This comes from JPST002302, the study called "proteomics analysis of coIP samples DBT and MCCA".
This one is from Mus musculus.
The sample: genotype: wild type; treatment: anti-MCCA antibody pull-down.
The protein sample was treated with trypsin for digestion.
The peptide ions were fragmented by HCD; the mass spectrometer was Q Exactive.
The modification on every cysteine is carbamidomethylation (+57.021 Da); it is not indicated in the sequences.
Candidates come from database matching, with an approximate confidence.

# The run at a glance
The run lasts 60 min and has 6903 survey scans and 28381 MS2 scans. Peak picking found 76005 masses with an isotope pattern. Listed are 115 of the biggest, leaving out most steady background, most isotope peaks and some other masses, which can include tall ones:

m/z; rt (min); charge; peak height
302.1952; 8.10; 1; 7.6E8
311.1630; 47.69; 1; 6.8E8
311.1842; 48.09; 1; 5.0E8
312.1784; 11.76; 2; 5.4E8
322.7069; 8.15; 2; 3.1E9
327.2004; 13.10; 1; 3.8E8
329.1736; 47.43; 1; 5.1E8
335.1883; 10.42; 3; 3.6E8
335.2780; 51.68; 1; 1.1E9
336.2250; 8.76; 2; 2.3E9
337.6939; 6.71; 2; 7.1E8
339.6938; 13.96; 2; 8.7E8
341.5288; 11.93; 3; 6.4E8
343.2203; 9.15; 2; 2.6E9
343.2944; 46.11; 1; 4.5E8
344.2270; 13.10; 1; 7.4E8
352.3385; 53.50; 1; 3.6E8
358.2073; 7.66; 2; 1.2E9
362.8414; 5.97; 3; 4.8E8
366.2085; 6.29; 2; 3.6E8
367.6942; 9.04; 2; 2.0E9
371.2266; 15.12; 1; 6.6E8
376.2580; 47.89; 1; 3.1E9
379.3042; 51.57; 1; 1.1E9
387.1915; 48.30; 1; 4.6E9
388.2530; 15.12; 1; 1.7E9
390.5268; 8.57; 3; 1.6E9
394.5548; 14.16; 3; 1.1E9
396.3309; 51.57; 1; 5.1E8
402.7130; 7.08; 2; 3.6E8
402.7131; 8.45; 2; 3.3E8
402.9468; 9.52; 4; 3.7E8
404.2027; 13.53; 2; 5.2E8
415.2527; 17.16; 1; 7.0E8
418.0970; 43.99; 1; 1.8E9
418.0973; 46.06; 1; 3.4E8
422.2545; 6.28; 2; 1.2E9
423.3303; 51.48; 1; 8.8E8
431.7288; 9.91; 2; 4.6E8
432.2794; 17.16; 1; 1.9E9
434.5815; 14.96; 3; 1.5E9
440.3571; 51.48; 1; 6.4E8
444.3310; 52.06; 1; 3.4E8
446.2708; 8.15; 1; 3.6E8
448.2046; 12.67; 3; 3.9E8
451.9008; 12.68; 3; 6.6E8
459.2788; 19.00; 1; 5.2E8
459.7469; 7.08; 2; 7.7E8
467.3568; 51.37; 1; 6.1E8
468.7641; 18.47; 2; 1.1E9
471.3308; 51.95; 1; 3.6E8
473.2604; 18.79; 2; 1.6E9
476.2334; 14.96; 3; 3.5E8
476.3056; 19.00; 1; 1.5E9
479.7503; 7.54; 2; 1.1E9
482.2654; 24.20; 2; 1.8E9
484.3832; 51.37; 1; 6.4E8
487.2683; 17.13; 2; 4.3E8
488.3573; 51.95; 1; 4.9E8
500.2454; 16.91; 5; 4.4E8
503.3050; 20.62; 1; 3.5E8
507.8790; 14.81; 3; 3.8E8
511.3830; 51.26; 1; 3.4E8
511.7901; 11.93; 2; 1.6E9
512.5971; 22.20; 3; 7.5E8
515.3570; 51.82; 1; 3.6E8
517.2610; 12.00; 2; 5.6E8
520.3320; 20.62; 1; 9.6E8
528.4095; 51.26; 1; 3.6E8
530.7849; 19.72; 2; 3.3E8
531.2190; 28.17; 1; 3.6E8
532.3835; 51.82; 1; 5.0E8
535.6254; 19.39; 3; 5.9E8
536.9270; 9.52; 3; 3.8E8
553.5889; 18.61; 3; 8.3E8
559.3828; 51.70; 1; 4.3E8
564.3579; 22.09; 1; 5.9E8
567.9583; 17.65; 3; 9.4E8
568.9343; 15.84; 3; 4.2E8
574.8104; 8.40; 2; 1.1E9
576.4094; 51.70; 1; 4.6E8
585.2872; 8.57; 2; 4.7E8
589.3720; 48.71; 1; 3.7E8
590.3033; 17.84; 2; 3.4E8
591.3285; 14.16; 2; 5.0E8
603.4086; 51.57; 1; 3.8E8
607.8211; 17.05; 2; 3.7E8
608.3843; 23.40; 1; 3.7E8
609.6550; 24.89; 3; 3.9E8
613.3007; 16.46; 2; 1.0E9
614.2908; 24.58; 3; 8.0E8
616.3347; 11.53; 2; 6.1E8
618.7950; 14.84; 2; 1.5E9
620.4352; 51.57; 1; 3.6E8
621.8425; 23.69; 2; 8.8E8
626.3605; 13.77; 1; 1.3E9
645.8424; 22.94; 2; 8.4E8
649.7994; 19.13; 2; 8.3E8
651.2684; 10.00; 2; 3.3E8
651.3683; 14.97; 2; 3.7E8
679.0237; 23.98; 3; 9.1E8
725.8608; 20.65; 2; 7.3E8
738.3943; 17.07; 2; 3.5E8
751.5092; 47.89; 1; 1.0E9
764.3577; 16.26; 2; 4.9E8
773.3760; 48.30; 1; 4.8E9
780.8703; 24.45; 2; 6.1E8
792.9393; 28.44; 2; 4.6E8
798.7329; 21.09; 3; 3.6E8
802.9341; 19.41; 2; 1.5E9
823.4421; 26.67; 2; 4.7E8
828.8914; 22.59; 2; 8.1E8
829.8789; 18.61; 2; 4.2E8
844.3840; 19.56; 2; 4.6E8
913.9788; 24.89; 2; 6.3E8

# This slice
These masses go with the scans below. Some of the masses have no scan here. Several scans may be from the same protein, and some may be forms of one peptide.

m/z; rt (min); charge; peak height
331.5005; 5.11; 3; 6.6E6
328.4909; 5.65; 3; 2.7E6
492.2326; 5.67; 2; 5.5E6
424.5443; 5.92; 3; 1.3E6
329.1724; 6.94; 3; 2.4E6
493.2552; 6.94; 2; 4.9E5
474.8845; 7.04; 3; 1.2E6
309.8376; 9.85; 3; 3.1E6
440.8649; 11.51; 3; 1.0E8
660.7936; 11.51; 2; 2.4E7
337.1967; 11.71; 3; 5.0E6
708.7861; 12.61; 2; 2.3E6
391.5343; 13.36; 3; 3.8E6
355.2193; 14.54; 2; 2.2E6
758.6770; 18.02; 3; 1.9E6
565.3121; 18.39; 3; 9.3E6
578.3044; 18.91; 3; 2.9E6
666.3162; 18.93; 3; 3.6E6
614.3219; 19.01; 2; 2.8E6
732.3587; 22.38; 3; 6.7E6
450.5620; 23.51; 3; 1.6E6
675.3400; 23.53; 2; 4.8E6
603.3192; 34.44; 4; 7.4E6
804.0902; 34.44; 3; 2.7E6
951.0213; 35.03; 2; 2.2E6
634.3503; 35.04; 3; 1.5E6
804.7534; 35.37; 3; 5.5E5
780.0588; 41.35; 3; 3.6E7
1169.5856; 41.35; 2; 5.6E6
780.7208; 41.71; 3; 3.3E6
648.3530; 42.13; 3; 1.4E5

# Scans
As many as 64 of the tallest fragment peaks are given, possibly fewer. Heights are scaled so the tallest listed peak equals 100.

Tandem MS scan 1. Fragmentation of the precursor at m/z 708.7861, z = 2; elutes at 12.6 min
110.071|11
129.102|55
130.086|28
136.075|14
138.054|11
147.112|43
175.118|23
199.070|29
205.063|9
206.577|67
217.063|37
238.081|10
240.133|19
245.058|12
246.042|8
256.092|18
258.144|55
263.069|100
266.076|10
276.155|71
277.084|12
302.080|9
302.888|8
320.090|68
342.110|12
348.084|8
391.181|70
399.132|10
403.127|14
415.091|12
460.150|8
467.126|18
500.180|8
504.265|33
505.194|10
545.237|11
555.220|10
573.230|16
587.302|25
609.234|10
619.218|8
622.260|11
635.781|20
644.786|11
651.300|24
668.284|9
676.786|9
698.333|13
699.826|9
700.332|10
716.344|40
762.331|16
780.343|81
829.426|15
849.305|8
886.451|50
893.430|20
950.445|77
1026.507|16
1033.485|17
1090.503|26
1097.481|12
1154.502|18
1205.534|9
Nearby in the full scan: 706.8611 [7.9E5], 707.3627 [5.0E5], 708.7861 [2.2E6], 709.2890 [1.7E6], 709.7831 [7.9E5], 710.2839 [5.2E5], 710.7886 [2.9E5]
Candidate: MDGM[Dioxidation]GIEM[Oxidation]IDEK (likely, 75%) / M[Dioxidation]DGMGIEM[Oxidation]IDEK (unlikely, 15%)
Positional isomers that this scan does not fully resolve.
Assigned peaks under the best match: 780.343 [y_6] | 950.445 [y_8] | 276.155 [y_2] | 391.181 [y_3] | 129.102 [y_1-H2O] | 258.144 [y_2-H2O] | 886.451 [y_8-CH4SO] | 147.112 [y_1] | 716.344 [y_6-CH4SO] | 504.265 [y_4] | 130.086 [y_1-NH3] | 587.302 [y_5-CH4SO] | 651.300 [y_5] | 893.430 [y_7] | 467.126 [b_4] | 762.331 [y_6-H2O] | 829.426 [y_7-CH4SO] | 505.194 [internal EM[Oxidation]ID] | 676.786 [precursor-CH4SO^2+] | 849.305 [b_8-CH4SO] | 619.218 [b_6-H2O]

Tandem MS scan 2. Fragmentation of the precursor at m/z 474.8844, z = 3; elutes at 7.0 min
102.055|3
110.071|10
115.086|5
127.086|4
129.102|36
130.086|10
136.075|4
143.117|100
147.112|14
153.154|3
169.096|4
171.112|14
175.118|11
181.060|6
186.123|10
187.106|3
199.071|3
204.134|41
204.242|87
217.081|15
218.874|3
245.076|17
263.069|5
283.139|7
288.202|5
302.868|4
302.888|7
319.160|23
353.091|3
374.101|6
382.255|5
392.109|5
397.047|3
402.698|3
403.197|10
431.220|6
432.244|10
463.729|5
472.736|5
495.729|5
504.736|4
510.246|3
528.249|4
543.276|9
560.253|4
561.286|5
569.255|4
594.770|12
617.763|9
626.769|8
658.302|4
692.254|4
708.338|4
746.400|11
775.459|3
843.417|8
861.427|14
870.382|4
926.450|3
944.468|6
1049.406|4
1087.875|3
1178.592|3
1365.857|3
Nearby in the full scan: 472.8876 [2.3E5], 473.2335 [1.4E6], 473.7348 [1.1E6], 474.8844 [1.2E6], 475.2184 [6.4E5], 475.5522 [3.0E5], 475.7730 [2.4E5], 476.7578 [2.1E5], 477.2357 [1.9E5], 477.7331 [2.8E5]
Candidate: AVDEM[Oxidation]N[Deamidated]GKELN[Deamidated]GK (confident, 99%)
Assigned peaks: 143.117 [a_2] | 204.134 [y_2] | 129.102 [y_1-H2O] | 319.160 [y_3] | 245.076 [internal DE] | 217.081 [internal DE-CO] | 171.112 [b_2] | 861.427 [y_8] | 147.112 [y_1] | 594.770 [y_11-CH4SO^2+] | 746.400 [y_7] | 130.086 [y_1-NH3] | 186.123 [y_2-H2O] | 432.244 [y_4] | 543.276 [y_5-H2O] | 617.763 [y_11-H2O^2+] | 843.417 [y_8-H2O] | 626.769 [y_11^2+] | 944.468 [y_9-CH4SO] | 431.220 [y_8^2+] | 374.101 [internal DEM[Oxidation]-H2O] | 561.286 [y_5] | 472.736 [y_9-CH4SO^2+] | 495.729 [y_9-H2O^2+] | 263.069 [internal M[Oxidation]N[Deamidated]] | 392.109 [internal DEM[Oxidation]] | 504.736 [y_9^2+] | 569.255 [y_10^2+] | 560.253 [y_10-H2O^2+] | 187.106 [y_2-NH3] | 102.055 [immonium E]

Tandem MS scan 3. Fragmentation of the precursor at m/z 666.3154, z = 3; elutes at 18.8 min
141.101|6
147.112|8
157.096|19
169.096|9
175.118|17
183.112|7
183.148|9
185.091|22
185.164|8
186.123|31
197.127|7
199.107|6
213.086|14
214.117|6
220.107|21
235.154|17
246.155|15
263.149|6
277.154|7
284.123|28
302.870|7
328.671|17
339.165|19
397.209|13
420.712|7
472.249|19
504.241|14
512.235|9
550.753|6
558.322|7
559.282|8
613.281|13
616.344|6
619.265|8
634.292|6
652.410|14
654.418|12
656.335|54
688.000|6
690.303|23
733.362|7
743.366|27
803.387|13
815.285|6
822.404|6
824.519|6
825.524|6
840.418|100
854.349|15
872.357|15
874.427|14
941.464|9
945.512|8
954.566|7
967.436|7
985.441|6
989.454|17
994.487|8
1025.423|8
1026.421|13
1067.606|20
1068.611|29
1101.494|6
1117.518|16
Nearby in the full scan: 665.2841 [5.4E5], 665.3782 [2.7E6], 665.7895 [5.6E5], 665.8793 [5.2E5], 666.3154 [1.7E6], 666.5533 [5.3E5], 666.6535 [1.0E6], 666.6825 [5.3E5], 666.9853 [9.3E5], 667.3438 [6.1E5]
Candidate: DPALDTN[Deamidated]GSLATPSPSPEAR (probable, 95%)
Assigned peaks: 840.418 [y_8] | 656.335 [y_6] | 284.123 [b_3] | 743.366 [y_7] | 185.091 [a_2] | 472.249 [y_4] | 175.118 [y_1] | 328.671 [y_6^2+] | 872.357 [b_9] | 246.155 [y_2] | 854.349 [b_9-H2O] | 213.086 [b_2] | 397.209 [b_4] | 613.281 [b_6] | 169.096 [internal PA] | 941.464 [y_9] | 512.235 [b_5] | 559.282 [y_5] | 994.487 [y_10-H2O] | 967.436 [b_10-H2O] | 420.712 [y_8^2+] | 985.441 [b_10] | 822.404 [y_8-H2O] | 141.101 [internal PA-CO] | 199.107 [internal TP]

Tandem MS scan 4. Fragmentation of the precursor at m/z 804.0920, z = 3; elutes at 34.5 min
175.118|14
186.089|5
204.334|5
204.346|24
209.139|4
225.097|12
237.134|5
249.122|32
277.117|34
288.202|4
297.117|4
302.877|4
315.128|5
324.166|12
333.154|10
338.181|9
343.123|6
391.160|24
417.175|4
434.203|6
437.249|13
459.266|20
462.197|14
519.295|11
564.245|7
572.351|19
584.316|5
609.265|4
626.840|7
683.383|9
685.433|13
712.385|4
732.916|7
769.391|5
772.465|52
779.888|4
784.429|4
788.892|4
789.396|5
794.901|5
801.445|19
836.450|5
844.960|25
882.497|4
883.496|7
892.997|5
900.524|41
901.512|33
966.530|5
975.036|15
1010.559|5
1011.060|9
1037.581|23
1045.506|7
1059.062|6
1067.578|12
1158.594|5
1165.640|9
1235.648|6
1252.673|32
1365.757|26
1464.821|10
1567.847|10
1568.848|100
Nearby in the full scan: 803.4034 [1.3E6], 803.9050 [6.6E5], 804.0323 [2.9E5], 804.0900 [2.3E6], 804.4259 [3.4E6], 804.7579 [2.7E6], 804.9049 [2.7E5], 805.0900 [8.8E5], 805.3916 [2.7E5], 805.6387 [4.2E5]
Candidate: FENAFLSHVISQHQSLLGNIR (confident, 99%)
Assigned peaks: 772.465 [y_7] | 900.524 [y_8] | 277.117 [b_2] | 1252.673 [y_11] | 249.122 [a_2] | 1365.757 [y_12] | 844.960 [y_15^2+] | 391.160 [b_3] | 1037.581 [y_9] | 459.266 [y_4] | 801.445 [y_14^2+] | 572.351 [y_5] | 975.036 [y_17^2+] | 175.118 [y_1] | 462.197 [b_4] | 685.433 [y_6] | 437.249 [internal LSHV] | 225.097 [internal SH] | 1067.578 [y_19^2+] | 324.166 [internal SHV] | 519.295 [y_9^2+] | 1464.821 [y_13] | 333.154 [internal NAF] | 683.383 [y_12^2+] | 1011.060 [y_18^2+ isotope] | 338.181 [internal LSH] | 1165.640 [y_10] | 626.840 [y_11^2+] | 1045.506 [b_9] | 732.916 [y_13^2+] | 883.496 [y_8-NH3] | 434.203 [a_4] | 1235.648 [y_11-NH3] | 1059.062 [y_19-NH3^2+] | 237.134 [internal HV] | 966.530 [y_17-NH3^2+] | 1010.559 [y_18^2+] | 836.450 [y_15-NH3^2+] | 315.128 [internal ENA] | 892.997 [y_16-NH3^2+] | 1158.594 [b_10] | 297.117 [internal ENA-H2O] | 609.265 [b_5] | 209.139 [internal HV-CO] | 288.202 [y_2]

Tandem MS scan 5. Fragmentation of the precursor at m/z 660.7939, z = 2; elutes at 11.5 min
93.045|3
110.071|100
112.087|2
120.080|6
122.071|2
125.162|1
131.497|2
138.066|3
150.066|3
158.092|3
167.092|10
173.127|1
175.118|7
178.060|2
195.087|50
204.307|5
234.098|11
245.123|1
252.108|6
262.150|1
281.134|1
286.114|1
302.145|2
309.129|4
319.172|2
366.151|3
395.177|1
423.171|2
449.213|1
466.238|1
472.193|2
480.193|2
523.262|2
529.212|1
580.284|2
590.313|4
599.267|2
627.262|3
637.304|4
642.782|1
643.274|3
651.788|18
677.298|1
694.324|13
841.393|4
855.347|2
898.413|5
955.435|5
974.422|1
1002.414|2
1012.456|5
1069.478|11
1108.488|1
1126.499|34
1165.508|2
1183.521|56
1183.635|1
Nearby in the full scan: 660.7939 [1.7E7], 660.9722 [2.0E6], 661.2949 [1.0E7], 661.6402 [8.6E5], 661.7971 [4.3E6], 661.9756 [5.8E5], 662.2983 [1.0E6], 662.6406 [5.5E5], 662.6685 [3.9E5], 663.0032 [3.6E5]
Candidate: HGGGGGGFGGGGFGSR (confident, 99%)
Assigned peaks: 110.071 [immonium H] | 1183.521 [y_15] | 195.087 [b_2] | 1126.499 [y_14] | 651.788 [precursor-H2O^2+] | 694.324 [y_8] | 234.098 [b_3-H2O] | 1069.478 [y_13] | 167.092 [a_2] | 175.118 [y_1] | 252.108 [b_3] | 120.080 [immonium F] | 1012.456 [y_12] | 955.435 [y_11] | 898.413 [y_10] | 841.393 [y_9] | 309.129 [b_4] | 637.304 [y_7] | 366.151 [b_5] | 158.092 [y_1-NH3] | 627.262 [b_8] | 319.172 [y_3] | 599.267 [a_8] | 1165.508 [y_15-H2O] | 855.347 [b_12] | 580.284 [y_6] | 302.145 [y_3-NH3] | 480.193 [b_7] | 1002.414 [b_13] | 423.171 [b_6] | 112.087 [immonium R-NH3] | 523.262 [y_5] | 245.123 [y_2-NH3] | 281.134 [a_4] | 1108.488 [y_14-H2O] | 262.150 [y_2] | 466.238 [y_4] | 677.298 [y_8-NH3] | 395.177 [a_6] | 974.422 [a_13] | 449.213 [y_4-NH3]

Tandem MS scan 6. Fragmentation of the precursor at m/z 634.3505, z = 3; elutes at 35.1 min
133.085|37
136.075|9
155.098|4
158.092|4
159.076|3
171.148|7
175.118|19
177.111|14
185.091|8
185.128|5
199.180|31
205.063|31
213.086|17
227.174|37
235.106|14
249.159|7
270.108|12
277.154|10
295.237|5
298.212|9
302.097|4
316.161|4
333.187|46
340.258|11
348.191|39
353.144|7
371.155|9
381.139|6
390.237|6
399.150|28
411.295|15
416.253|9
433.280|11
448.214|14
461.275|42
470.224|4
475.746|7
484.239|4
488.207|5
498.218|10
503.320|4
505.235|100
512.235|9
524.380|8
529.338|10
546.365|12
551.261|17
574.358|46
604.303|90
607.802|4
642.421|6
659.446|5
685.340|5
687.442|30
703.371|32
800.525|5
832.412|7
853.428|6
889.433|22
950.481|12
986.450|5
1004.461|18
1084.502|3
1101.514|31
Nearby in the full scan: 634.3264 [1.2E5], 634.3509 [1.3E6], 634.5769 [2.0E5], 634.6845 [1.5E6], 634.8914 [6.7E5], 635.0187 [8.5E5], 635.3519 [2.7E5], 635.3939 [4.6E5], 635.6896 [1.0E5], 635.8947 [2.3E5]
Candidate: LLIYAILPDGEVVGDSAR (confident, 99%)
Assigned peaks: 505.235 [y_5] | 604.303 [y_6] | 333.187 [y_3] | 574.358 [b_5] | 461.275 [internal LIYA] | 348.191 [internal IYA] | 227.174 [b_2] | 703.371 [y_7] | 199.180 [a_2] | 1101.514 [y_11] | 687.442 [b_6] | 399.150 [internal PDGE] | 889.433 [y_9] | 175.118 [y_1] | 1004.461 [y_10] | 551.261 [y_11^2+] | 213.086 [internal PD] | 235.106 [internal YA] | 448.214 [y_4] | 270.108 [internal PDG] | 546.365 [a_5] | 340.258 [b_3] | 498.218 [internal PDGEV] | 277.154 [internal IY] | 136.075 [immonium Y] | 298.212 [internal AIL] | 185.091 [internal PD-CO] | 249.159 [internal IY-CO] | 832.412 [y_8] | 390.237 [internal LIY] | 800.525 [b_7] | 659.446 [a_6] | 185.128 [internal AI] | 986.450 [y_10-H2O] | 488.207 [y_5-NH3] | 158.092 [y_1-NH3] | 607.802 [y_12^2+] | 503.320 [b_4] | 302.097 [internal DGE] | 316.161 [y_3-NH3] | 159.076 [internal SA]

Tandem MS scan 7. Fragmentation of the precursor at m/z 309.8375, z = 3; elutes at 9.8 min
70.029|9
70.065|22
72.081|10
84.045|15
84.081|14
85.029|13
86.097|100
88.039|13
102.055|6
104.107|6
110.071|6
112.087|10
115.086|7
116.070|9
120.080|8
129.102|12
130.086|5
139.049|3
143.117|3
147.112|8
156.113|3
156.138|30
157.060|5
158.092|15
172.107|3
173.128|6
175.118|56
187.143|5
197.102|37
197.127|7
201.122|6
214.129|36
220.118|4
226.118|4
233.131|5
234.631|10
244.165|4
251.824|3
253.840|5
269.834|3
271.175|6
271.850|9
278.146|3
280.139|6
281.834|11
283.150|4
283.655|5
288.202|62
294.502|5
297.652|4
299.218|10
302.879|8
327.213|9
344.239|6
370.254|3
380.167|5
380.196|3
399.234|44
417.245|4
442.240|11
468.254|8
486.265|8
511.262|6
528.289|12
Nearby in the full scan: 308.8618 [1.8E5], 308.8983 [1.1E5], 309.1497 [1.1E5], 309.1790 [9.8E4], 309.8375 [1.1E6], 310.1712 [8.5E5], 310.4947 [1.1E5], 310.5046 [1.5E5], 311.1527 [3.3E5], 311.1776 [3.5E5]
Candidate: no peptide assigned

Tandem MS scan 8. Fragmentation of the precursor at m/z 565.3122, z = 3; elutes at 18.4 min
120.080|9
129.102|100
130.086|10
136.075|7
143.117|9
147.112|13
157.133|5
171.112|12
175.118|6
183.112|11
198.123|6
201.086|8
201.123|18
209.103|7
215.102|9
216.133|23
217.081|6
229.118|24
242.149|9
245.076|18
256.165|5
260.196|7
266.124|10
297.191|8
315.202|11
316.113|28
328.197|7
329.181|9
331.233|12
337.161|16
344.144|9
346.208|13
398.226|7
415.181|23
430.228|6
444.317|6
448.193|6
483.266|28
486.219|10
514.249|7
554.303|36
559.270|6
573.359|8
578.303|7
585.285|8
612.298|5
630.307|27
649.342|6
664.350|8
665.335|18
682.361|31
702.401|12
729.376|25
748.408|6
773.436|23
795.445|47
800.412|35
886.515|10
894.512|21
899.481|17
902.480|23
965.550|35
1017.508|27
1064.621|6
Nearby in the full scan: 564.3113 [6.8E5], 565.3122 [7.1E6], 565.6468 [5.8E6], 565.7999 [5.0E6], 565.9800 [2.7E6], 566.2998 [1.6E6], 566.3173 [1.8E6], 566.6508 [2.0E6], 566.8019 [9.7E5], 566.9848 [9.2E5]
Candidate: SKVDEAVAVLQAHQAK (confident, 99%)
Assigned peaks: 129.102 [y_1-H2O] | 795.445 [y_7] | 554.303 [y_5] | 800.412 [b_8] | 965.550 [y_9] | 682.361 [y_6] | 316.113 [internal DEA] | 483.266 [y_4] | 630.307 [b_6] | 729.376 [b_7] | 415.181 [internal VDEA] | 216.133 [b_2] | 894.512 [y_8] | 201.123 [y_2-NH3] | 245.076 [internal DE] | 665.335 [y_6-NH3] | 899.481 [b_9] | 337.161 [internal QAH] | 147.112 [y_1] | 346.208 [y_3] | 171.112 [internal AV] | 315.202 [b_3] | 130.086 [y_1-NH3] | 266.124 [internal HQ] | 215.102 [internal VD] | 242.149 [internal LQ] | 143.117 [internal AV-CO] | 344.144 [internal VDE] | 329.181 [y_3-NH3] | 201.086 [internal EA] | 297.191 [b_3-H2O] | 328.197 [y_3-H2O] | 398.226 [y_7^2+] | 209.103 [internal AH] | 217.081 [internal DE-CO] | 559.270 [b_5] | 198.123 [b_2-H2O] | 1064.621 [y_10] | 430.228 [b_4] | 612.298 [b_6-H2O]

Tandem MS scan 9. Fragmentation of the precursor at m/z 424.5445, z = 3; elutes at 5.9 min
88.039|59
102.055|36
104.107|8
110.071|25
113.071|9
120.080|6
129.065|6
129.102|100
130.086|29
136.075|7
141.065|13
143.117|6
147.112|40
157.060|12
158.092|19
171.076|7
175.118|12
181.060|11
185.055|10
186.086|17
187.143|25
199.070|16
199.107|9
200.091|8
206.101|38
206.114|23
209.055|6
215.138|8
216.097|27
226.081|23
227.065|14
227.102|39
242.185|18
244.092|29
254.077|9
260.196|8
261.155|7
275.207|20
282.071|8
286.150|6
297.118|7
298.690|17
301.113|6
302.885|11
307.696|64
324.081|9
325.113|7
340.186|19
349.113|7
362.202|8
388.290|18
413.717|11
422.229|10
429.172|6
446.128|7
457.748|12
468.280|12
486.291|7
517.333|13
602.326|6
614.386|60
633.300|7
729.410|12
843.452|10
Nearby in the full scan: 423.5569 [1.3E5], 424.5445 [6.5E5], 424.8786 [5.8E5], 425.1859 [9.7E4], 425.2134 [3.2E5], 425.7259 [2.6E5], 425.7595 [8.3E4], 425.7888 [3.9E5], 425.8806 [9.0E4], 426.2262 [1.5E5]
Candidate: NENANDPELKK (confident, 99%)
Assigned peaks: 129.102 [y_1-H2O] | 307.696 [y_5^2+] | 614.386 [y_5] | 88.039 [immonium D] | 147.112 [y_1] | 102.055 [immonium E] | 130.086 [y_1-NH3] | 244.092 [b_2] | 216.097 [a_2] | 226.081 [b_2-H2O] | 275.207 [y_2] | 340.186 [internal PEL] | 388.290 [y_3] | 298.690 [y_5-H2O^2+] | 227.065 [b_2-NH3] | 517.333 [y_4] | 468.280 [internal PELK] | 729.410 [y_6] | 457.748 [y_8^2+] | 413.717 [y_7-NH3^2+] | 422.229 [y_7^2+] | 843.452 [y_7] | 429.172 [b_4] | 301.113 [internal AND]

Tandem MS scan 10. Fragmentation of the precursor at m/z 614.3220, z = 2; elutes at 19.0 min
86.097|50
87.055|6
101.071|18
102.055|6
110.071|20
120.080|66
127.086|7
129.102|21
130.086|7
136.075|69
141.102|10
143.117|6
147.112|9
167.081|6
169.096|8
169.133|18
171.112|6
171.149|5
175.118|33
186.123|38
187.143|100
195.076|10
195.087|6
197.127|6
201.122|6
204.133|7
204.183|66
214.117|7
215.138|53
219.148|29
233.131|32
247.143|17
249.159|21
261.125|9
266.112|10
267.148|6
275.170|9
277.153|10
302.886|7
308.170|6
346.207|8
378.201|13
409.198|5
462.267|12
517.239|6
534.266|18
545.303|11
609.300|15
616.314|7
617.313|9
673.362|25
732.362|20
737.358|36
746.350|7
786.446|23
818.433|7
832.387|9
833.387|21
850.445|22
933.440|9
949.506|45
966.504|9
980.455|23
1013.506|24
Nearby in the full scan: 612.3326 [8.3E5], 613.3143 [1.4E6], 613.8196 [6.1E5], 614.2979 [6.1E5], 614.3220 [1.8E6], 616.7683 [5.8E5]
Candidate: TLYLQM[Oxidation]SSLR (confident, 99%)
Assigned peaks: 187.143 [a_2] | 136.075 [immonium Y] | 215.138 [b_2] | 86.097 [immonium L/I] | 949.506 [y_8-CH4SO] | 737.358 [y_6] | 175.118 [y_1] | 673.362 [y_6-CH4SO] | 1013.506 [y_8] | 786.446 [y_7-CH4SO] | 850.445 [y_7] | 101.071 [immonium Q] | 609.300 [y_5] | 378.201 [b_3] | 462.267 [y_4] | 545.303 [y_5-CH4SO] | 197.127 [b_2-H2O]

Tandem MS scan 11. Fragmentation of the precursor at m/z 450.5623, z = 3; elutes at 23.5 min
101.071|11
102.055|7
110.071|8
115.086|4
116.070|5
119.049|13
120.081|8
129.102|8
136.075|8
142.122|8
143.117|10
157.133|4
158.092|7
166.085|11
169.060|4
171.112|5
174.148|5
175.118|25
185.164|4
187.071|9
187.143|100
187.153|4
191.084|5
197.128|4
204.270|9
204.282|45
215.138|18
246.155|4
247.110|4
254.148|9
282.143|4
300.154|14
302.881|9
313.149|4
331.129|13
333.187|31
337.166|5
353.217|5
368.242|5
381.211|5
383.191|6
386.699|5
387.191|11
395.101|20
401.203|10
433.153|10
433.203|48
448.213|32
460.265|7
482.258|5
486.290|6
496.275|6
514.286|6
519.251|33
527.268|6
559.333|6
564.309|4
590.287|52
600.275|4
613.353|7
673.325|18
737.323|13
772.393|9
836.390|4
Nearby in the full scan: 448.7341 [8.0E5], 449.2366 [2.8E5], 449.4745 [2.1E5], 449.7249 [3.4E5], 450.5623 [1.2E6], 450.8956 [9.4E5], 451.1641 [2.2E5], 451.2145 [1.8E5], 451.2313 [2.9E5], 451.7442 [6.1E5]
Candidate: TIEGIVM[Oxidation]AADSAR (confident, 99%)
Assigned peaks: 187.143 [a_2] | 590.287 [y_6] | 519.251 [y_5] | 448.213 [y_4] | 333.187 [y_3] | 175.118 [y_1] | 215.138 [b_2] | 673.325 [y_7-CH4SO] | 300.154 [internal IEG] | 737.323 [y_7] | 143.117 [internal GI-CO] | 401.203 [b_4] | 187.071 [internal EG] | 772.393 [y_8-CH4SO] | 613.353 [b_6] | 158.092 [y_1-NH3] | 102.055 [immonium E] | 486.290 [a_5] | 383.191 [b_4-H2O] | 514.286 [b_5] | 496.275 [b_5-H2O] | 171.112 [internal GI] | 169.060 [internal EG-H2O] | 197.128 [b_2-H2O] | 282.143 [internal IEG-H2O] | 246.155 [y_2] | 247.110 [internal VM[Oxidation]] | 836.390 [y_8]

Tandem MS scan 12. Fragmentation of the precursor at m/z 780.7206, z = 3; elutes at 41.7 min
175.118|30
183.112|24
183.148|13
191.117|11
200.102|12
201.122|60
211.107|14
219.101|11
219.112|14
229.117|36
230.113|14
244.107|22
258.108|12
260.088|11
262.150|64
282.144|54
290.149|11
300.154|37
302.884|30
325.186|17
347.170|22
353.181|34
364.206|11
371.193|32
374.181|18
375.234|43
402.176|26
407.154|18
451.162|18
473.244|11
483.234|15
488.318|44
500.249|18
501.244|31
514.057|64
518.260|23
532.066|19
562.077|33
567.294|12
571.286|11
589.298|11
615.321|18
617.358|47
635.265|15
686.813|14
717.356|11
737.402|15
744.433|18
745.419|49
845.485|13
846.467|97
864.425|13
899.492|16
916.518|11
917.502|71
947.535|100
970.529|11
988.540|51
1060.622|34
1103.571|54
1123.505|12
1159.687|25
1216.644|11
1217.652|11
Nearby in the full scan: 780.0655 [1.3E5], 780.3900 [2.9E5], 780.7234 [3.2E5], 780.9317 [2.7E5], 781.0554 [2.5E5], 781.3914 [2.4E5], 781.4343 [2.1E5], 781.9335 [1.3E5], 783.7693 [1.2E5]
Candidate: EVAAFAQFGSDLDAATQQ[Deamidated]LLSR picked at isotope +1 (probable, 90%)
Assigned peaks: 846.467 [y_7] | 917.502 [y_8] | 262.150 [y_2] | 201.122 [a_2] | 282.144 [b_3-H2O] | 1103.571 [y_10] | 988.540 [y_9] | 745.419 [y_6] | 617.358 [y_5] | 488.318 [y_4] | 375.234 [y_3] | 300.154 [b_3] | 229.117 [b_2] | 353.181 [b_4-H2O] | 371.193 [b_4] | 175.118 [y_1] | 518.260 [b_5] | 347.170 [internal FAQ] | 500.249 [b_5-H2O] | 407.154 [internal FGSD] | 899.492 [y_8-H2O] | 211.107 [b_2-H2O] | 219.112 [internal AF] | 230.113 [internal TQ] | 864.425 [b_8] | 1123.505 [b_11] | 258.108 [internal QQ[Deamidated]] | 200.102 [internal AQ] | 364.206 [y_6-H2O^2+] | 191.117 [internal AF-CO] | 290.149 [internal AAF] | 589.298 [b_6] | 970.529 [y_9-H2O] | 571.286 [b_6-H2O] | 1217.652 [y_11 isotope] | 717.356 [b_7] | 1216.644 [y_11] | 260.088 [internal GSD]

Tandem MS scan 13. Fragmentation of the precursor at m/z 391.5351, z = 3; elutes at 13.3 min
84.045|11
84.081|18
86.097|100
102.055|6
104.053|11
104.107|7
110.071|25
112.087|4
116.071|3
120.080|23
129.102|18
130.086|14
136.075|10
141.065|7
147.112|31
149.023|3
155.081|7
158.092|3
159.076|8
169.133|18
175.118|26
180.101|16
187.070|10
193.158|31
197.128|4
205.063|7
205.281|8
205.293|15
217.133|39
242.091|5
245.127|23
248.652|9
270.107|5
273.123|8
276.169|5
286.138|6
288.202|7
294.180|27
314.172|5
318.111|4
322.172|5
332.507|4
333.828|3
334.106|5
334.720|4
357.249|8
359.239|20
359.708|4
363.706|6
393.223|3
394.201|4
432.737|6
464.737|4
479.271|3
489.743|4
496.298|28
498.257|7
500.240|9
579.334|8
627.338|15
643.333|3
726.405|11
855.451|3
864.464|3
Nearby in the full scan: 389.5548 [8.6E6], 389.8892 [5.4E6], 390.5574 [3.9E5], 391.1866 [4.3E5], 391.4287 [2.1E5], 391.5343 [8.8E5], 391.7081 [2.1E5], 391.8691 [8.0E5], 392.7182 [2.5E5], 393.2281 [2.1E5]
Candidate: IM[Oxidation]GEVMHALR (probable, 95%)
Assigned peaks: 86.097 [immonium L/I] | 496.298 [y_4] | 175.118 [y_1] | 110.071 [immonium H] | 359.239 [y_3] | 627.338 [y_5] | 104.053 [immonium M] | 726.405 [y_6] | 84.045 [immonium E-H2O] | 248.652 [y_4^2+] | 288.202 [y_2] | 102.055 [immonium E] | 363.706 [y_6^2+] | 286.138 [internal GEV] | 334.106 [internal M[Oxidation]GE] | 314.172 [y_5^2+] | 112.087 [immonium R-NH3] | 197.128 [b_2-CH4SO] | 855.451 [y_7] | 479.271 [y_4-NH3] | 158.092 [y_1-NH3]

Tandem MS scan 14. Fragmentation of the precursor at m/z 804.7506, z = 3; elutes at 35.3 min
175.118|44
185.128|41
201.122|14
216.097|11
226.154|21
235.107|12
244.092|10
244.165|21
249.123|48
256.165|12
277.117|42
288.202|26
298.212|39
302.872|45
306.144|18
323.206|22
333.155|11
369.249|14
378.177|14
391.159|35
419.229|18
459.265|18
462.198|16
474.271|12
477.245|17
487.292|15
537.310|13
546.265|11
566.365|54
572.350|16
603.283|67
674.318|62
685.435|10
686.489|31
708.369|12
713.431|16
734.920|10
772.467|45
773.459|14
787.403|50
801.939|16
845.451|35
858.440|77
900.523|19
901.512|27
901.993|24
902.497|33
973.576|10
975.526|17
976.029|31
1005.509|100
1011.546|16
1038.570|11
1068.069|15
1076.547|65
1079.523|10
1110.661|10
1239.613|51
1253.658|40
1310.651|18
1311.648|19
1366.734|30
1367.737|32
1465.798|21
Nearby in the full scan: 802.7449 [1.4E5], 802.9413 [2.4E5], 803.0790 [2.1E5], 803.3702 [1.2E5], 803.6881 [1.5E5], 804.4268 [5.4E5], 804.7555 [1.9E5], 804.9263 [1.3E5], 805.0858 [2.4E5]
Candidate: FENAFLSHVISQHQ[Deamidated]SLLGNIR picked at isotope +1 (probable, 90%)
Assigned peaks: 1005.509 [b_18^2+] | 249.123 [a_2] | 772.467 [y_7] | 175.118 [y_1] | 277.117 [b_2] | 1253.658 [y_11] | 391.159 [b_3] | 845.451 [y_15^2+] | 902.497 [y_16^2+ isotope] | 1367.737 [y_12 isotope] | 976.029 [y_17^2+ isotope] | 1366.734 [y_12] | 901.512 [y_8] | 288.202 [y_2] | 901.993 [y_16^2+] | 1465.798 [y_13] | 459.265 [y_4] | 419.229 [internal AFLS] | 975.526 [y_17^2+] | 801.939 [y_14^2+] | 572.350 [y_5] | 462.198 [b_4] | 1068.069 [y_19^2+] | 1038.570 [y_9] | 333.155 [internal NAF] | 685.435 [y_6]

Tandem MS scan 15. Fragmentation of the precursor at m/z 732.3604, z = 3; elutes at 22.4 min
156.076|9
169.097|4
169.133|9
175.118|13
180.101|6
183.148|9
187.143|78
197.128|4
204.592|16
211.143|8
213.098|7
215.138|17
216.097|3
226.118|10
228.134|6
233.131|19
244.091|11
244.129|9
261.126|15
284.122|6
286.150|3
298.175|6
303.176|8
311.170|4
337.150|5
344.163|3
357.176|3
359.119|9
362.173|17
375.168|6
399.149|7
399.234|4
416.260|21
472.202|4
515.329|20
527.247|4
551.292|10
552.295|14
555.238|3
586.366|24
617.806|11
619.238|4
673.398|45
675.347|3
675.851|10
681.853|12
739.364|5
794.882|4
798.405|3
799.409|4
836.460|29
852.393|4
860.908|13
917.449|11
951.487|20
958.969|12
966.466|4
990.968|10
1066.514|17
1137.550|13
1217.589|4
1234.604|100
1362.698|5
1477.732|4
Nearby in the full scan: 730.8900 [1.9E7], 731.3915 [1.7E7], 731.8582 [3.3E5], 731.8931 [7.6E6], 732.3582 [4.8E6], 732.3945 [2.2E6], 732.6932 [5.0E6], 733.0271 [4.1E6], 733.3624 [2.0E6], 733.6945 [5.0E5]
Candidate: TLM[Oxidation]LNEDKPADDYSAVLQR (confident, 99%)
Assigned peaks: 1234.604 [y_11] | 187.143 [a_2] | 673.398 [y_6] | 836.460 [y_7] | 586.366 [y_5] | 416.260 [y_3] | 951.487 [y_8] | 515.329 [y_4] | 233.131 [internal LM[Oxidation]-CO] | 215.138 [b_2] | 362.173 [b_3] | 1066.514 [y_9] | 261.126 [internal LM[Oxidation]] | 860.908 [y_15^2+] | 175.118 [y_1] | 1137.550 [y_10] | 681.853 [y_12^2+] | 958.969 [y_17-CH4SO^2+] | 917.449 [y_16^2+] | 244.091 [internal NE] | 617.806 [y_11^2+] | 990.968 [y_17^2+] | 244.129 [internal DK] | 359.119 [internal NED] | 303.176 [y_2] | 399.149 [internal PADD] | 228.134 [internal LN] | 375.168 [internal M[Oxidation]LN] | 298.175 [b_3-CH4SO] | 284.122 [internal PAD] | 1362.698 [y_12] | 739.364 [y_13^2+] | 197.128 [b_2-H2O] | 794.882 [y_14-H2O^2+] | 472.202 [internal LNED] | 169.097 [internal PA] | 399.234 [y_3-NH3] | 1477.732 [y_13] | 852.393 [y_15-NH3^2+] | 344.163 [b_3-H2O] | 357.176 [internal LNE] | 216.097 [internal NE-CO] | 286.150 [y_2-NH3]

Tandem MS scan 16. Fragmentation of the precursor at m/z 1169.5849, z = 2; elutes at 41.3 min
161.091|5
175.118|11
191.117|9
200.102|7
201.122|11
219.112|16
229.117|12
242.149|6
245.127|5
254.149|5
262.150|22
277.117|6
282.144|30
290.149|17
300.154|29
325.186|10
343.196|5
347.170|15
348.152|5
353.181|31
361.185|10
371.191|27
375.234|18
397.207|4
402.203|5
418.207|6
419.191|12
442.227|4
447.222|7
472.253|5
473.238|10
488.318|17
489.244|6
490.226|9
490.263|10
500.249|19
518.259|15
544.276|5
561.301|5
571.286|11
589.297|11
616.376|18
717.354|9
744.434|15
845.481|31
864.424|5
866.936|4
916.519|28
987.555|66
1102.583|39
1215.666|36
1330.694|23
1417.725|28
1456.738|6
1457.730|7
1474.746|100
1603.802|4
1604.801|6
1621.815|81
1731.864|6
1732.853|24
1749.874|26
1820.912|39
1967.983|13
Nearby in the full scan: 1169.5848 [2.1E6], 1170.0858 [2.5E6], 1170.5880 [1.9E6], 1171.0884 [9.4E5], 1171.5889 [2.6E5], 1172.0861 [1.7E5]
Candidate: EVAAFAQFGSDLDAATQQLLSR (confident, 99%)
Assigned peaks: 1474.746 [y_14] | 1621.815 [y_15] | 987.555 [y_9] | 1820.912 [y_17] | 1102.583 [y_10] | 1215.666 [y_11] | 845.481 [y_7] | 353.181 [b_4-H2O] | 282.144 [b_3-H2O] | 300.154 [b_3] | 1417.725 [y_13] | 916.519 [y_8] | 371.191 [b_4] | 1749.874 [y_16] | 1732.853 [y_16-NH3] | 1330.694 [y_12] | 262.150 [y_2] | 500.249 [b_5-H2O] | 375.234 [y_3] | 616.376 [y_5] | 488.318 [y_4] | 290.149 [internal AAF] | 219.112 [internal AF] | 518.259 [b_5] | 744.434 [y_6] | 347.170 [internal FAQ] | 1967.983 [y_18] | 229.117 [b_2] | 175.118 [y_1] | 201.122 [a_2] | 571.286 [b_6-H2O] | 589.297 [b_6] | 490.263 [a_5] | 361.185 [internal AAFA] | 191.117 [internal AF-CO] | 717.354 [b_7] | 1457.730 [y_14-NH3] | 200.102 [internal AQ] | 1731.864 [y_16-H2O] | 1456.738 [y_14-H2O] | 1604.801 [y_15-NH3] | 242.149 [internal QL] | 418.207 [internal AFAQ] | 864.424 [b_8] | 561.301 [a_6] | 343.196 [a_4] | 1603.802 [y_15-H2O]

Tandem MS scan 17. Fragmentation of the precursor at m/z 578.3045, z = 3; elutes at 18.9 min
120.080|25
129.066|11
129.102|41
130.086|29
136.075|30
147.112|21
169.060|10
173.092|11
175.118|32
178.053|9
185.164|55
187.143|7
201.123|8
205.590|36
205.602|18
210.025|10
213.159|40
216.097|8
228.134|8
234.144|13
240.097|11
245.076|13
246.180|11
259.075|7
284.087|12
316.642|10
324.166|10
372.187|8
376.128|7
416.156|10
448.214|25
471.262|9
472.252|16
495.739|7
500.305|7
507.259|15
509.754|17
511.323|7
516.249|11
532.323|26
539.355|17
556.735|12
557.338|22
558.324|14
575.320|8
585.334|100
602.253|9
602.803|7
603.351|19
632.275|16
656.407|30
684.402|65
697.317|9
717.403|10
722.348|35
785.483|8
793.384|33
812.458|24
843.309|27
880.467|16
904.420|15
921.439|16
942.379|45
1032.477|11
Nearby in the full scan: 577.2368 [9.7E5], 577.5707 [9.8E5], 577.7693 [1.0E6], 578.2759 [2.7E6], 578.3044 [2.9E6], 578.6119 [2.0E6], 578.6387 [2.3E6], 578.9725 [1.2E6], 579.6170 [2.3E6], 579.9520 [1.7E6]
Candidate: SRDLLVQQASQCLSK (confident, 99%)
Assigned peaks: 585.334 [b_5] | 684.402 [b_6] | 129.102 [y_1-H2O] | 722.348 [y_6] | 793.384 [y_7] | 656.407 [a_6] | 130.086 [y_1-NH3] | 812.458 [b_7] | 557.338 [a_5] | 147.112 [y_1] | 472.252 [b_4] | 921.439 [y_8] | 507.259 [y_4] | 904.420 [y_8-NH3] | 234.144 [y_2] | 1032.477 [y_9-NH3] | 516.249 [y_9-H2O^2+] | 376.128 [internal SQC]

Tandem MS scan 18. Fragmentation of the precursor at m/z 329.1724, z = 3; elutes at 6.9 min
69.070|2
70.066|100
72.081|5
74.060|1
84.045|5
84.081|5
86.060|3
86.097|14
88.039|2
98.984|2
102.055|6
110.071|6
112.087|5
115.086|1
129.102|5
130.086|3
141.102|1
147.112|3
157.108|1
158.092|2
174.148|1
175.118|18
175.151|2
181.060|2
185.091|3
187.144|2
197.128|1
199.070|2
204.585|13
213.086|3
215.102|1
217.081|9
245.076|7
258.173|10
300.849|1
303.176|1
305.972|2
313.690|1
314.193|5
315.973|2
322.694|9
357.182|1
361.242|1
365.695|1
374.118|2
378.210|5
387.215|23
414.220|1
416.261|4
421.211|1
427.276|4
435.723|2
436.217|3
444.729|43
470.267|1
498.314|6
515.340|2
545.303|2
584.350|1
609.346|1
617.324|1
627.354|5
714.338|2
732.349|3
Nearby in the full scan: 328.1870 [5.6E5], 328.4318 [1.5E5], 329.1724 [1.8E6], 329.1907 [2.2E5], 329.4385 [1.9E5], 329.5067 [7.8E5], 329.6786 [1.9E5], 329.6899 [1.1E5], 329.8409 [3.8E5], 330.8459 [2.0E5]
Candidate: PDEEALRR (confident, 99%)
Assigned peaks: 70.066 [immonium P] | 444.729 [y_7^2+] | 387.215 [y_6^2+] | 175.118 [y_1] | 86.097 [immonium L/I] | 258.173 [y_4^2+] | 322.694 [y_5^2+] | 217.081 [internal DE-CO] | 245.076 [internal DE] | 498.314 [y_4-NH3] | 102.055 [immonium E] | 378.210 [y_6-H2O^2+] | 112.087 [immonium R-NH3] | 314.193 [y_2-NH3] | 84.045 [immonium E-H2O] | 627.354 [y_5-NH3] | 427.276 [y_3-NH3] | 185.091 [a_2] | 213.086 [b_2] | 436.217 [y_7-NH3^2+] | 374.118 [internal DEE] | 88.039 [immonium D] | 158.092 [y_1-NH3] | 515.340 [y_4] | 435.723 [y_7-H2O^2+] | 313.690 [y_5-H2O^2+] | 157.108 [y_1-H2O] | 470.267 [internal EALR]

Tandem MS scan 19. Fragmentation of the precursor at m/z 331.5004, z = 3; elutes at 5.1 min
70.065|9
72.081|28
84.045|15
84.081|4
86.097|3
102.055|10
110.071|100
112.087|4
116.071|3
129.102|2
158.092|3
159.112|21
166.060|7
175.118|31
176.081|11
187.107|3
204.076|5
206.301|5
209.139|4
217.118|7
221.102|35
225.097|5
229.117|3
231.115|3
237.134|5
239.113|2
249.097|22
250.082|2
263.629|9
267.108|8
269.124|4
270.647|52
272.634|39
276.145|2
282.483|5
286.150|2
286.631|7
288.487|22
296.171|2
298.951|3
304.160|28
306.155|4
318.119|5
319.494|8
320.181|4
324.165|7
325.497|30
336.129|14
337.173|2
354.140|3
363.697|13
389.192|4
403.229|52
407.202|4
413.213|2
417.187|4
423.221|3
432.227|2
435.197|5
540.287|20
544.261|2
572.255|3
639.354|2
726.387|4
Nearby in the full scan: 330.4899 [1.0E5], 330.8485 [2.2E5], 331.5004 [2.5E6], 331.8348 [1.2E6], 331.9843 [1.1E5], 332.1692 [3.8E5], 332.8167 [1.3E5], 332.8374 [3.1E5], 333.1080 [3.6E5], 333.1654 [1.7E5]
Candidate: EHSVHVER (confident, 99%)
Assigned peaks: 110.071 [immonium H] | 403.229 [y_3] | 270.647 [y_4^2+] | 175.118 [y_1] | 325.497 [precursor-H2O^3+] | 304.160 [y_2] | 72.081 [immonium V] | 288.487 [y_7^3+] | 249.097 [b_2-H2O] | 159.112 [internal SV-CO] | 540.287 [y_4] | 84.045 [immonium E-H2O] | 336.129 [b_3-H2O] | 363.697 [y_6^2+] | 102.055 [a_1] | 267.108 [b_2] | 324.165 [internal HSV] | 286.631 [b_5-H2O^2+] | 435.197 [b_4-H2O] | 237.134 [internal VH] | 225.097 [internal HS] | 209.139 [internal VH-CO] | 112.087 [immonium R-NH3] | 320.181 [y_5^2+] | 306.155 [internal HSV-H2O] | 726.387 [y_6] | 423.221 [y_7-H2O^2+] | 229.117 [internal VE] | 187.107 [internal SV] | 572.255 [b_5-H2O] | 158.092 [y_1-NH3] | 354.140 [b_3] | 286.150 [y_2-H2O] | 432.227 [y_7^2+] | 639.354 [y_5] | 239.113 [a_2]

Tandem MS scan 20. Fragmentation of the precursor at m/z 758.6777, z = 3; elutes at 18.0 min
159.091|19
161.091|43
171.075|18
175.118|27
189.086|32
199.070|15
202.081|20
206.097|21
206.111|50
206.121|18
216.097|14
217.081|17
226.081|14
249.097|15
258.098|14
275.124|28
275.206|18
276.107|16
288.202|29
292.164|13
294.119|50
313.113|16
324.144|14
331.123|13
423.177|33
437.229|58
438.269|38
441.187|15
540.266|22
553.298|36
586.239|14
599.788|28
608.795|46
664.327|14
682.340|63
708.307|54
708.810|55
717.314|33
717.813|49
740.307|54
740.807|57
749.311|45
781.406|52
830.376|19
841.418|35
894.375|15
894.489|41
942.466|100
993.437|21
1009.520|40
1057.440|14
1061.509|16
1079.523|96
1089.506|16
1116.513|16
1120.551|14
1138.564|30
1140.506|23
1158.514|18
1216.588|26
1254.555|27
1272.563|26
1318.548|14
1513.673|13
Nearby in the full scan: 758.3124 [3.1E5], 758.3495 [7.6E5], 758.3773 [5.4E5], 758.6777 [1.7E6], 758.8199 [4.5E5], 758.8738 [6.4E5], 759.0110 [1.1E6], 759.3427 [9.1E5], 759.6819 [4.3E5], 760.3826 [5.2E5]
Candidate: TSQNSELN[Deamidated]NM[Oxidation]QDLVEDYKK picked at isotope +1 (possible, 40%) / TSQNSELNNM[Oxidation]Q[Deamidated]DLVEDYKK picked at isotope +1 (possible, 40%)
Assigned peaks under the best match: 682.340 [y_5] | 781.406 [y_6] | 161.091 [a_2] | 894.489 [y_7] | 1009.520 [y_8] | 438.269 [y_3] | 553.298 [y_4] | 189.086 [b_2] | 171.075 [b_2-H2O] | 275.206 [y_2] | 313.113 [internal NSE-H2O] | 664.327 [y_5-H2O] | 1120.551 [y_9-NH3] | 331.123 [internal NSE] | 1513.673 [y_12]

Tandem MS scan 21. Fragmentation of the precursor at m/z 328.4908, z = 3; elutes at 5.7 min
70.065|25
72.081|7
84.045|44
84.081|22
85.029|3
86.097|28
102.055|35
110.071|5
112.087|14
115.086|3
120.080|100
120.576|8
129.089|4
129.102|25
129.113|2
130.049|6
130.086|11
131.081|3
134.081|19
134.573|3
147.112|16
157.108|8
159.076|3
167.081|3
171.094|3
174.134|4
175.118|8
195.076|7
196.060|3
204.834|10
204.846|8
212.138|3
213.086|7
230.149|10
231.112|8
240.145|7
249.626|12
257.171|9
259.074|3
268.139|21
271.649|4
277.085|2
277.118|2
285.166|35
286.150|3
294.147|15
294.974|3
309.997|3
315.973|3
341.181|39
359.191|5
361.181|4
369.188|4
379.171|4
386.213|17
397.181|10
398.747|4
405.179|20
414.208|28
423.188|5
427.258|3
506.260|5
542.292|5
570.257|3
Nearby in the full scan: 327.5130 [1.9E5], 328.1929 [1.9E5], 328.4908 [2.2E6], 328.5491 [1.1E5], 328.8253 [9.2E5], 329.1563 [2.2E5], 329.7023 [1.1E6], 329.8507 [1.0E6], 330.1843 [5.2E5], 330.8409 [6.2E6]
Candidate: RQEFEM[Oxidation]K (confident, 99%)
Assigned peaks: 120.080 [immonium F] | 84.045 [immonium E-H2O] | 285.166 [b_2] | 102.055 [immonium E] | 414.208 [b_3] | 129.102 [y_1-H2O] | 84.081 [immonium K-NH3] | 268.139 [b_2-NH3] | 405.179 [y_3-H2O] | 134.081 [b_2-H2O^2+] | 386.213 [a_3] | 147.112 [y_1] | 294.147 [y_2] | 112.087 [immonium R-NH3] | 130.086 [y_1-NH3] | 397.181 [b_3-NH3] | 230.149 [y_2-CH4SO] | 257.171 [a_2] | 506.260 [y_4-CH4SO] | 423.188 [y_3] | 359.191 [y_3-CH4SO] | 570.257 [y_4] | 134.573 [b_2-NH3^2+] | 259.074 [internal EM[Oxidation]-H2O] | 129.113 [a_1] | 277.085 [internal EM[Oxidation]] | 277.118 [y_2-NH3]

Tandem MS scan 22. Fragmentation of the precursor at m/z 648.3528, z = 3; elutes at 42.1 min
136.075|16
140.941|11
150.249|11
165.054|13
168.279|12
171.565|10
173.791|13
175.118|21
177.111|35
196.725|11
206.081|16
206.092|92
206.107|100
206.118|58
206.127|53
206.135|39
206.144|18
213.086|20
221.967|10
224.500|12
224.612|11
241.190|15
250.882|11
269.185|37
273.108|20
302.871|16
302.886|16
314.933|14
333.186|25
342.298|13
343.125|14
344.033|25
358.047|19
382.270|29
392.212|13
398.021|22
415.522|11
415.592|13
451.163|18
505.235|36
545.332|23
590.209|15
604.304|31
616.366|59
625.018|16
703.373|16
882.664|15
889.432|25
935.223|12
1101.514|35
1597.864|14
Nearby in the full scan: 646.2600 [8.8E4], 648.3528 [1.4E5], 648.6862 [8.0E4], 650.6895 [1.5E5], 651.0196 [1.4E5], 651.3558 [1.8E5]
Relative to scan 6, the neutral mass is about 42.01 Da heavier. Shared peaks include scan 6's y_1, y_3, y_5, y_6, y_7, y_9 and y_11. Moved by the same mass: that scan's b_2 to 269.185, b_3 to 382.270, b_4 to 545.332, b_5 to 616.366.
Candidate: [Acetyl]-LLIYAILPDGEVVGDSAR (probable, 90%)
Assigned peaks: 616.366 [b_5] | 269.185 [b_2] | 505.235 [y_5] | 1101.514 [y_11] | 604.304 [y_6] | 382.270 [b_3] | 333.186 [y_3] | 889.432 [y_9] | 545.332 [b_4] | 175.118 [y_1] | 136.075 [immonium Y] | 703.373 [y_7] | 241.190 [a_2] | 224.612 [y_4^2+]

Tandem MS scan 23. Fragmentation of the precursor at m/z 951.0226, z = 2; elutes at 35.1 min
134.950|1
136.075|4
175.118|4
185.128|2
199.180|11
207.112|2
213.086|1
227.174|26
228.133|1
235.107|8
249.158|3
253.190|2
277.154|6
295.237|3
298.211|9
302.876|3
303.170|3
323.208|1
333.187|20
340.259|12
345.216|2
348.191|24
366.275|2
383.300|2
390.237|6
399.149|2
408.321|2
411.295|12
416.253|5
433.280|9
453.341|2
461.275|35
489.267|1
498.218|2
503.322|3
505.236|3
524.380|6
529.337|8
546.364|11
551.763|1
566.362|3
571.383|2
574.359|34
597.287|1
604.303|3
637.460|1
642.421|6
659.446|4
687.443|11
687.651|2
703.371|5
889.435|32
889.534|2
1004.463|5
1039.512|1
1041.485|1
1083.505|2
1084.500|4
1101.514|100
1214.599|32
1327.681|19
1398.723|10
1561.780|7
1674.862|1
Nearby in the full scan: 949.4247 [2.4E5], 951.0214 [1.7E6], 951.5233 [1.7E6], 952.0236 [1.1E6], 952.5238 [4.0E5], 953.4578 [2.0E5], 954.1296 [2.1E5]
Same neutral mass as scan 6, at another charge and at about the same time. The peaks in common include scan 6's y_1, y_3, y_5, y_6, y_7, y_9, y_10 and y_11.
Candidate: LLIYAILPDGEVVGDSAR (confident, 99%)
Assigned peaks: 1101.514 [y_11] | 461.275 [internal LIYA] | 574.359 [b_5] | 889.435 [y_9] | 1214.599 [y_12] | 227.174 [b_2] | 348.191 [internal IYA] | 333.187 [y_3] | 1327.681 [y_13] | 340.259 [b_3] | 199.180 [a_2] | 546.364 [a_5] | 687.443 [b_6] | 1398.723 [y_14] | 298.211 [internal AIL] | 235.107 [internal YA] | 1561.780 [y_15] | 277.154 [internal IY] | 390.237 [internal LIY] | 1004.463 [y_10] | 703.371 [y_7] | 136.075 [immonium Y] | 175.118 [y_1] | 659.446 [a_6] | 249.158 [internal IY-CO] | 604.303 [y_6] | 505.236 [y_5] | 503.322 [b_4] | 1083.505 [y_11-H2O] | 185.128 [internal AI] | 207.112 [internal YA-CO] | 498.218 [internal PDGEV] | 399.149 [internal PDGE] | 213.086 [internal PD] | 597.287 [internal PDGEVV] | 1674.862 [y_16]

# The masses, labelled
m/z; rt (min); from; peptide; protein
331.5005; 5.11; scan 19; EHSVHVER; Lama2
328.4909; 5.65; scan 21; RQEFEM[Oxidation]K; A2M of Bos taurus, a contaminant
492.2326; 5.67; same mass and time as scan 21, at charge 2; RQEFEM[Oxidation]K; A2M of Bos taurus, a contaminant
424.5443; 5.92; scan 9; NENANDPELKK; Dnajc10
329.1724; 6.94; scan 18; PDEEALRR; Ldb3
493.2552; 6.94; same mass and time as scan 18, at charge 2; PDEEALRR; Ldb3
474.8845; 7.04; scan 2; AVDEM[Oxidation]N[Deamidated]GKELN[Deamidated]GK; Pabpc1
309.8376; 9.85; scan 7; unknown; -
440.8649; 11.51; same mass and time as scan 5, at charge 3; HGGGGGGFGGGGFGSR; KRT2 of Homo sapiens (or a close relative), a contaminant
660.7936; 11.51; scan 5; HGGGGGGFGGGGFGSR; KRT2 of Homo sapiens (or a close relative), a contaminant
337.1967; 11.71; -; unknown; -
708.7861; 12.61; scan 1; MDGM[Dioxidation]GIEM[Oxidation]IDEK (site uncertain); Lama2
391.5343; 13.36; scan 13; IM[Oxidation]GEVMHALR; Ldb3
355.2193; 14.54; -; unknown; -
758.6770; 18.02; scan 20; TSQNSELN[Deamidated]NM[Oxidation]QDLVEDYKK picked at isotope +1 (uncertain); KRT2 of Homo sapiens (or a close relative), a contaminant
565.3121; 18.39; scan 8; SKVDEAVAVLQAHQAK; Pabpc1
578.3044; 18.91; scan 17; SRDLLVQQASQCLSK; Hnrnpul2
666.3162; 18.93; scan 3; DPALDTN[Deamidated]GSLATPSPSPEAR; Ldb3
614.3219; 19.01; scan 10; TLYLQM[Oxidation]SSLR; a variant or close relative of Igh
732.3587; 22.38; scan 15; TLM[Oxidation]LNEDKPADDYSAVLQR; Srl
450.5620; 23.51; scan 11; TIEGIVM[Oxidation]AADSAR; Srl
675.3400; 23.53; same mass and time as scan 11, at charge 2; TIEGIVM[Oxidation]AADSAR; Srl
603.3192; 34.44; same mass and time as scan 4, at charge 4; FENAFLSHVISQHQSLLGNIR; Atp5f1a
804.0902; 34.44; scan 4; FENAFLSHVISQHQSLLGNIR; Atp5f1a
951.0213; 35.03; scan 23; LLIYAILPDGEVVGDSAR; A2M of Bos taurus, a contaminant
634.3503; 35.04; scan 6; LLIYAILPDGEVVGDSAR; A2M of Bos taurus, a contaminant
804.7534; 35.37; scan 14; FENAFLSHVISQHQ[Deamidated]SLLGNIR picked at isotope +1; Atp5f1a
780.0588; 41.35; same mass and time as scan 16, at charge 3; EVAAFAQFGSDLDAATQQLLSR; Atp5f1a
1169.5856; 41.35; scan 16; EVAAFAQFGSDLDAATQQLLSR; Atp5f1a
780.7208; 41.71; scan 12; EVAAFAQFGSDLDAATQQ[Deamidated]LLSR picked at isotope +1; Atp5f1a
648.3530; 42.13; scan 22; [Acetyl]-LLIYAILPDGEVVGDSAR; A2M of Bos taurus, a contaminant

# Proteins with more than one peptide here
- Scans 1 and 19: 2 peptides of Laminin subunit alpha-2 (Lama2, Q60675). These scans cover residues 2619-2626 and 2981-2992 of its 3118 residues.
- Scans 2 and 8: 2 peptides of Polyadenylate-binding protein 1 (Pabpc1, P29341). These scans cover residues 247-259 and 605-620 of its 636 residues.
- Scans 3, 13 and 18: 3 peptides of LIM domain-binding protein 3 (Ldb3, Q9JKS4). These scans cover residues 108-127, 287-294 and 613-622 of its 723 residues.
- Scans 4, 12, 14 and 16: 2 peptides of ATP synthase F(1) complex subunit alpha, mitochondrial (Atp5f1a, Q03265). These scans cover residues 442-463 and 507-527 of its 553 residues.
- Scans 5 and 20: 2 peptides of Keratin, type II cytoskeletal 2 epidermal (KRT2, P35908, Homo sapiens), a common contaminant. These scans cover residues 46-61 and 248-266 of its 639 residues.
- Scans 6, 21, 22 and 23: 2 peptides of Alpha-2-macroglobulin (A2M, Q7SIH1, Bos taurus), a common contaminant. These scans cover residues 313-319 and 540-557 of its 1510 residues.
- Scans 11 and 15: 2 peptides of Sarcalumenin (Srl, Q7TQ48). These scans cover residues 40-58 and 144-156 of its 472 residues.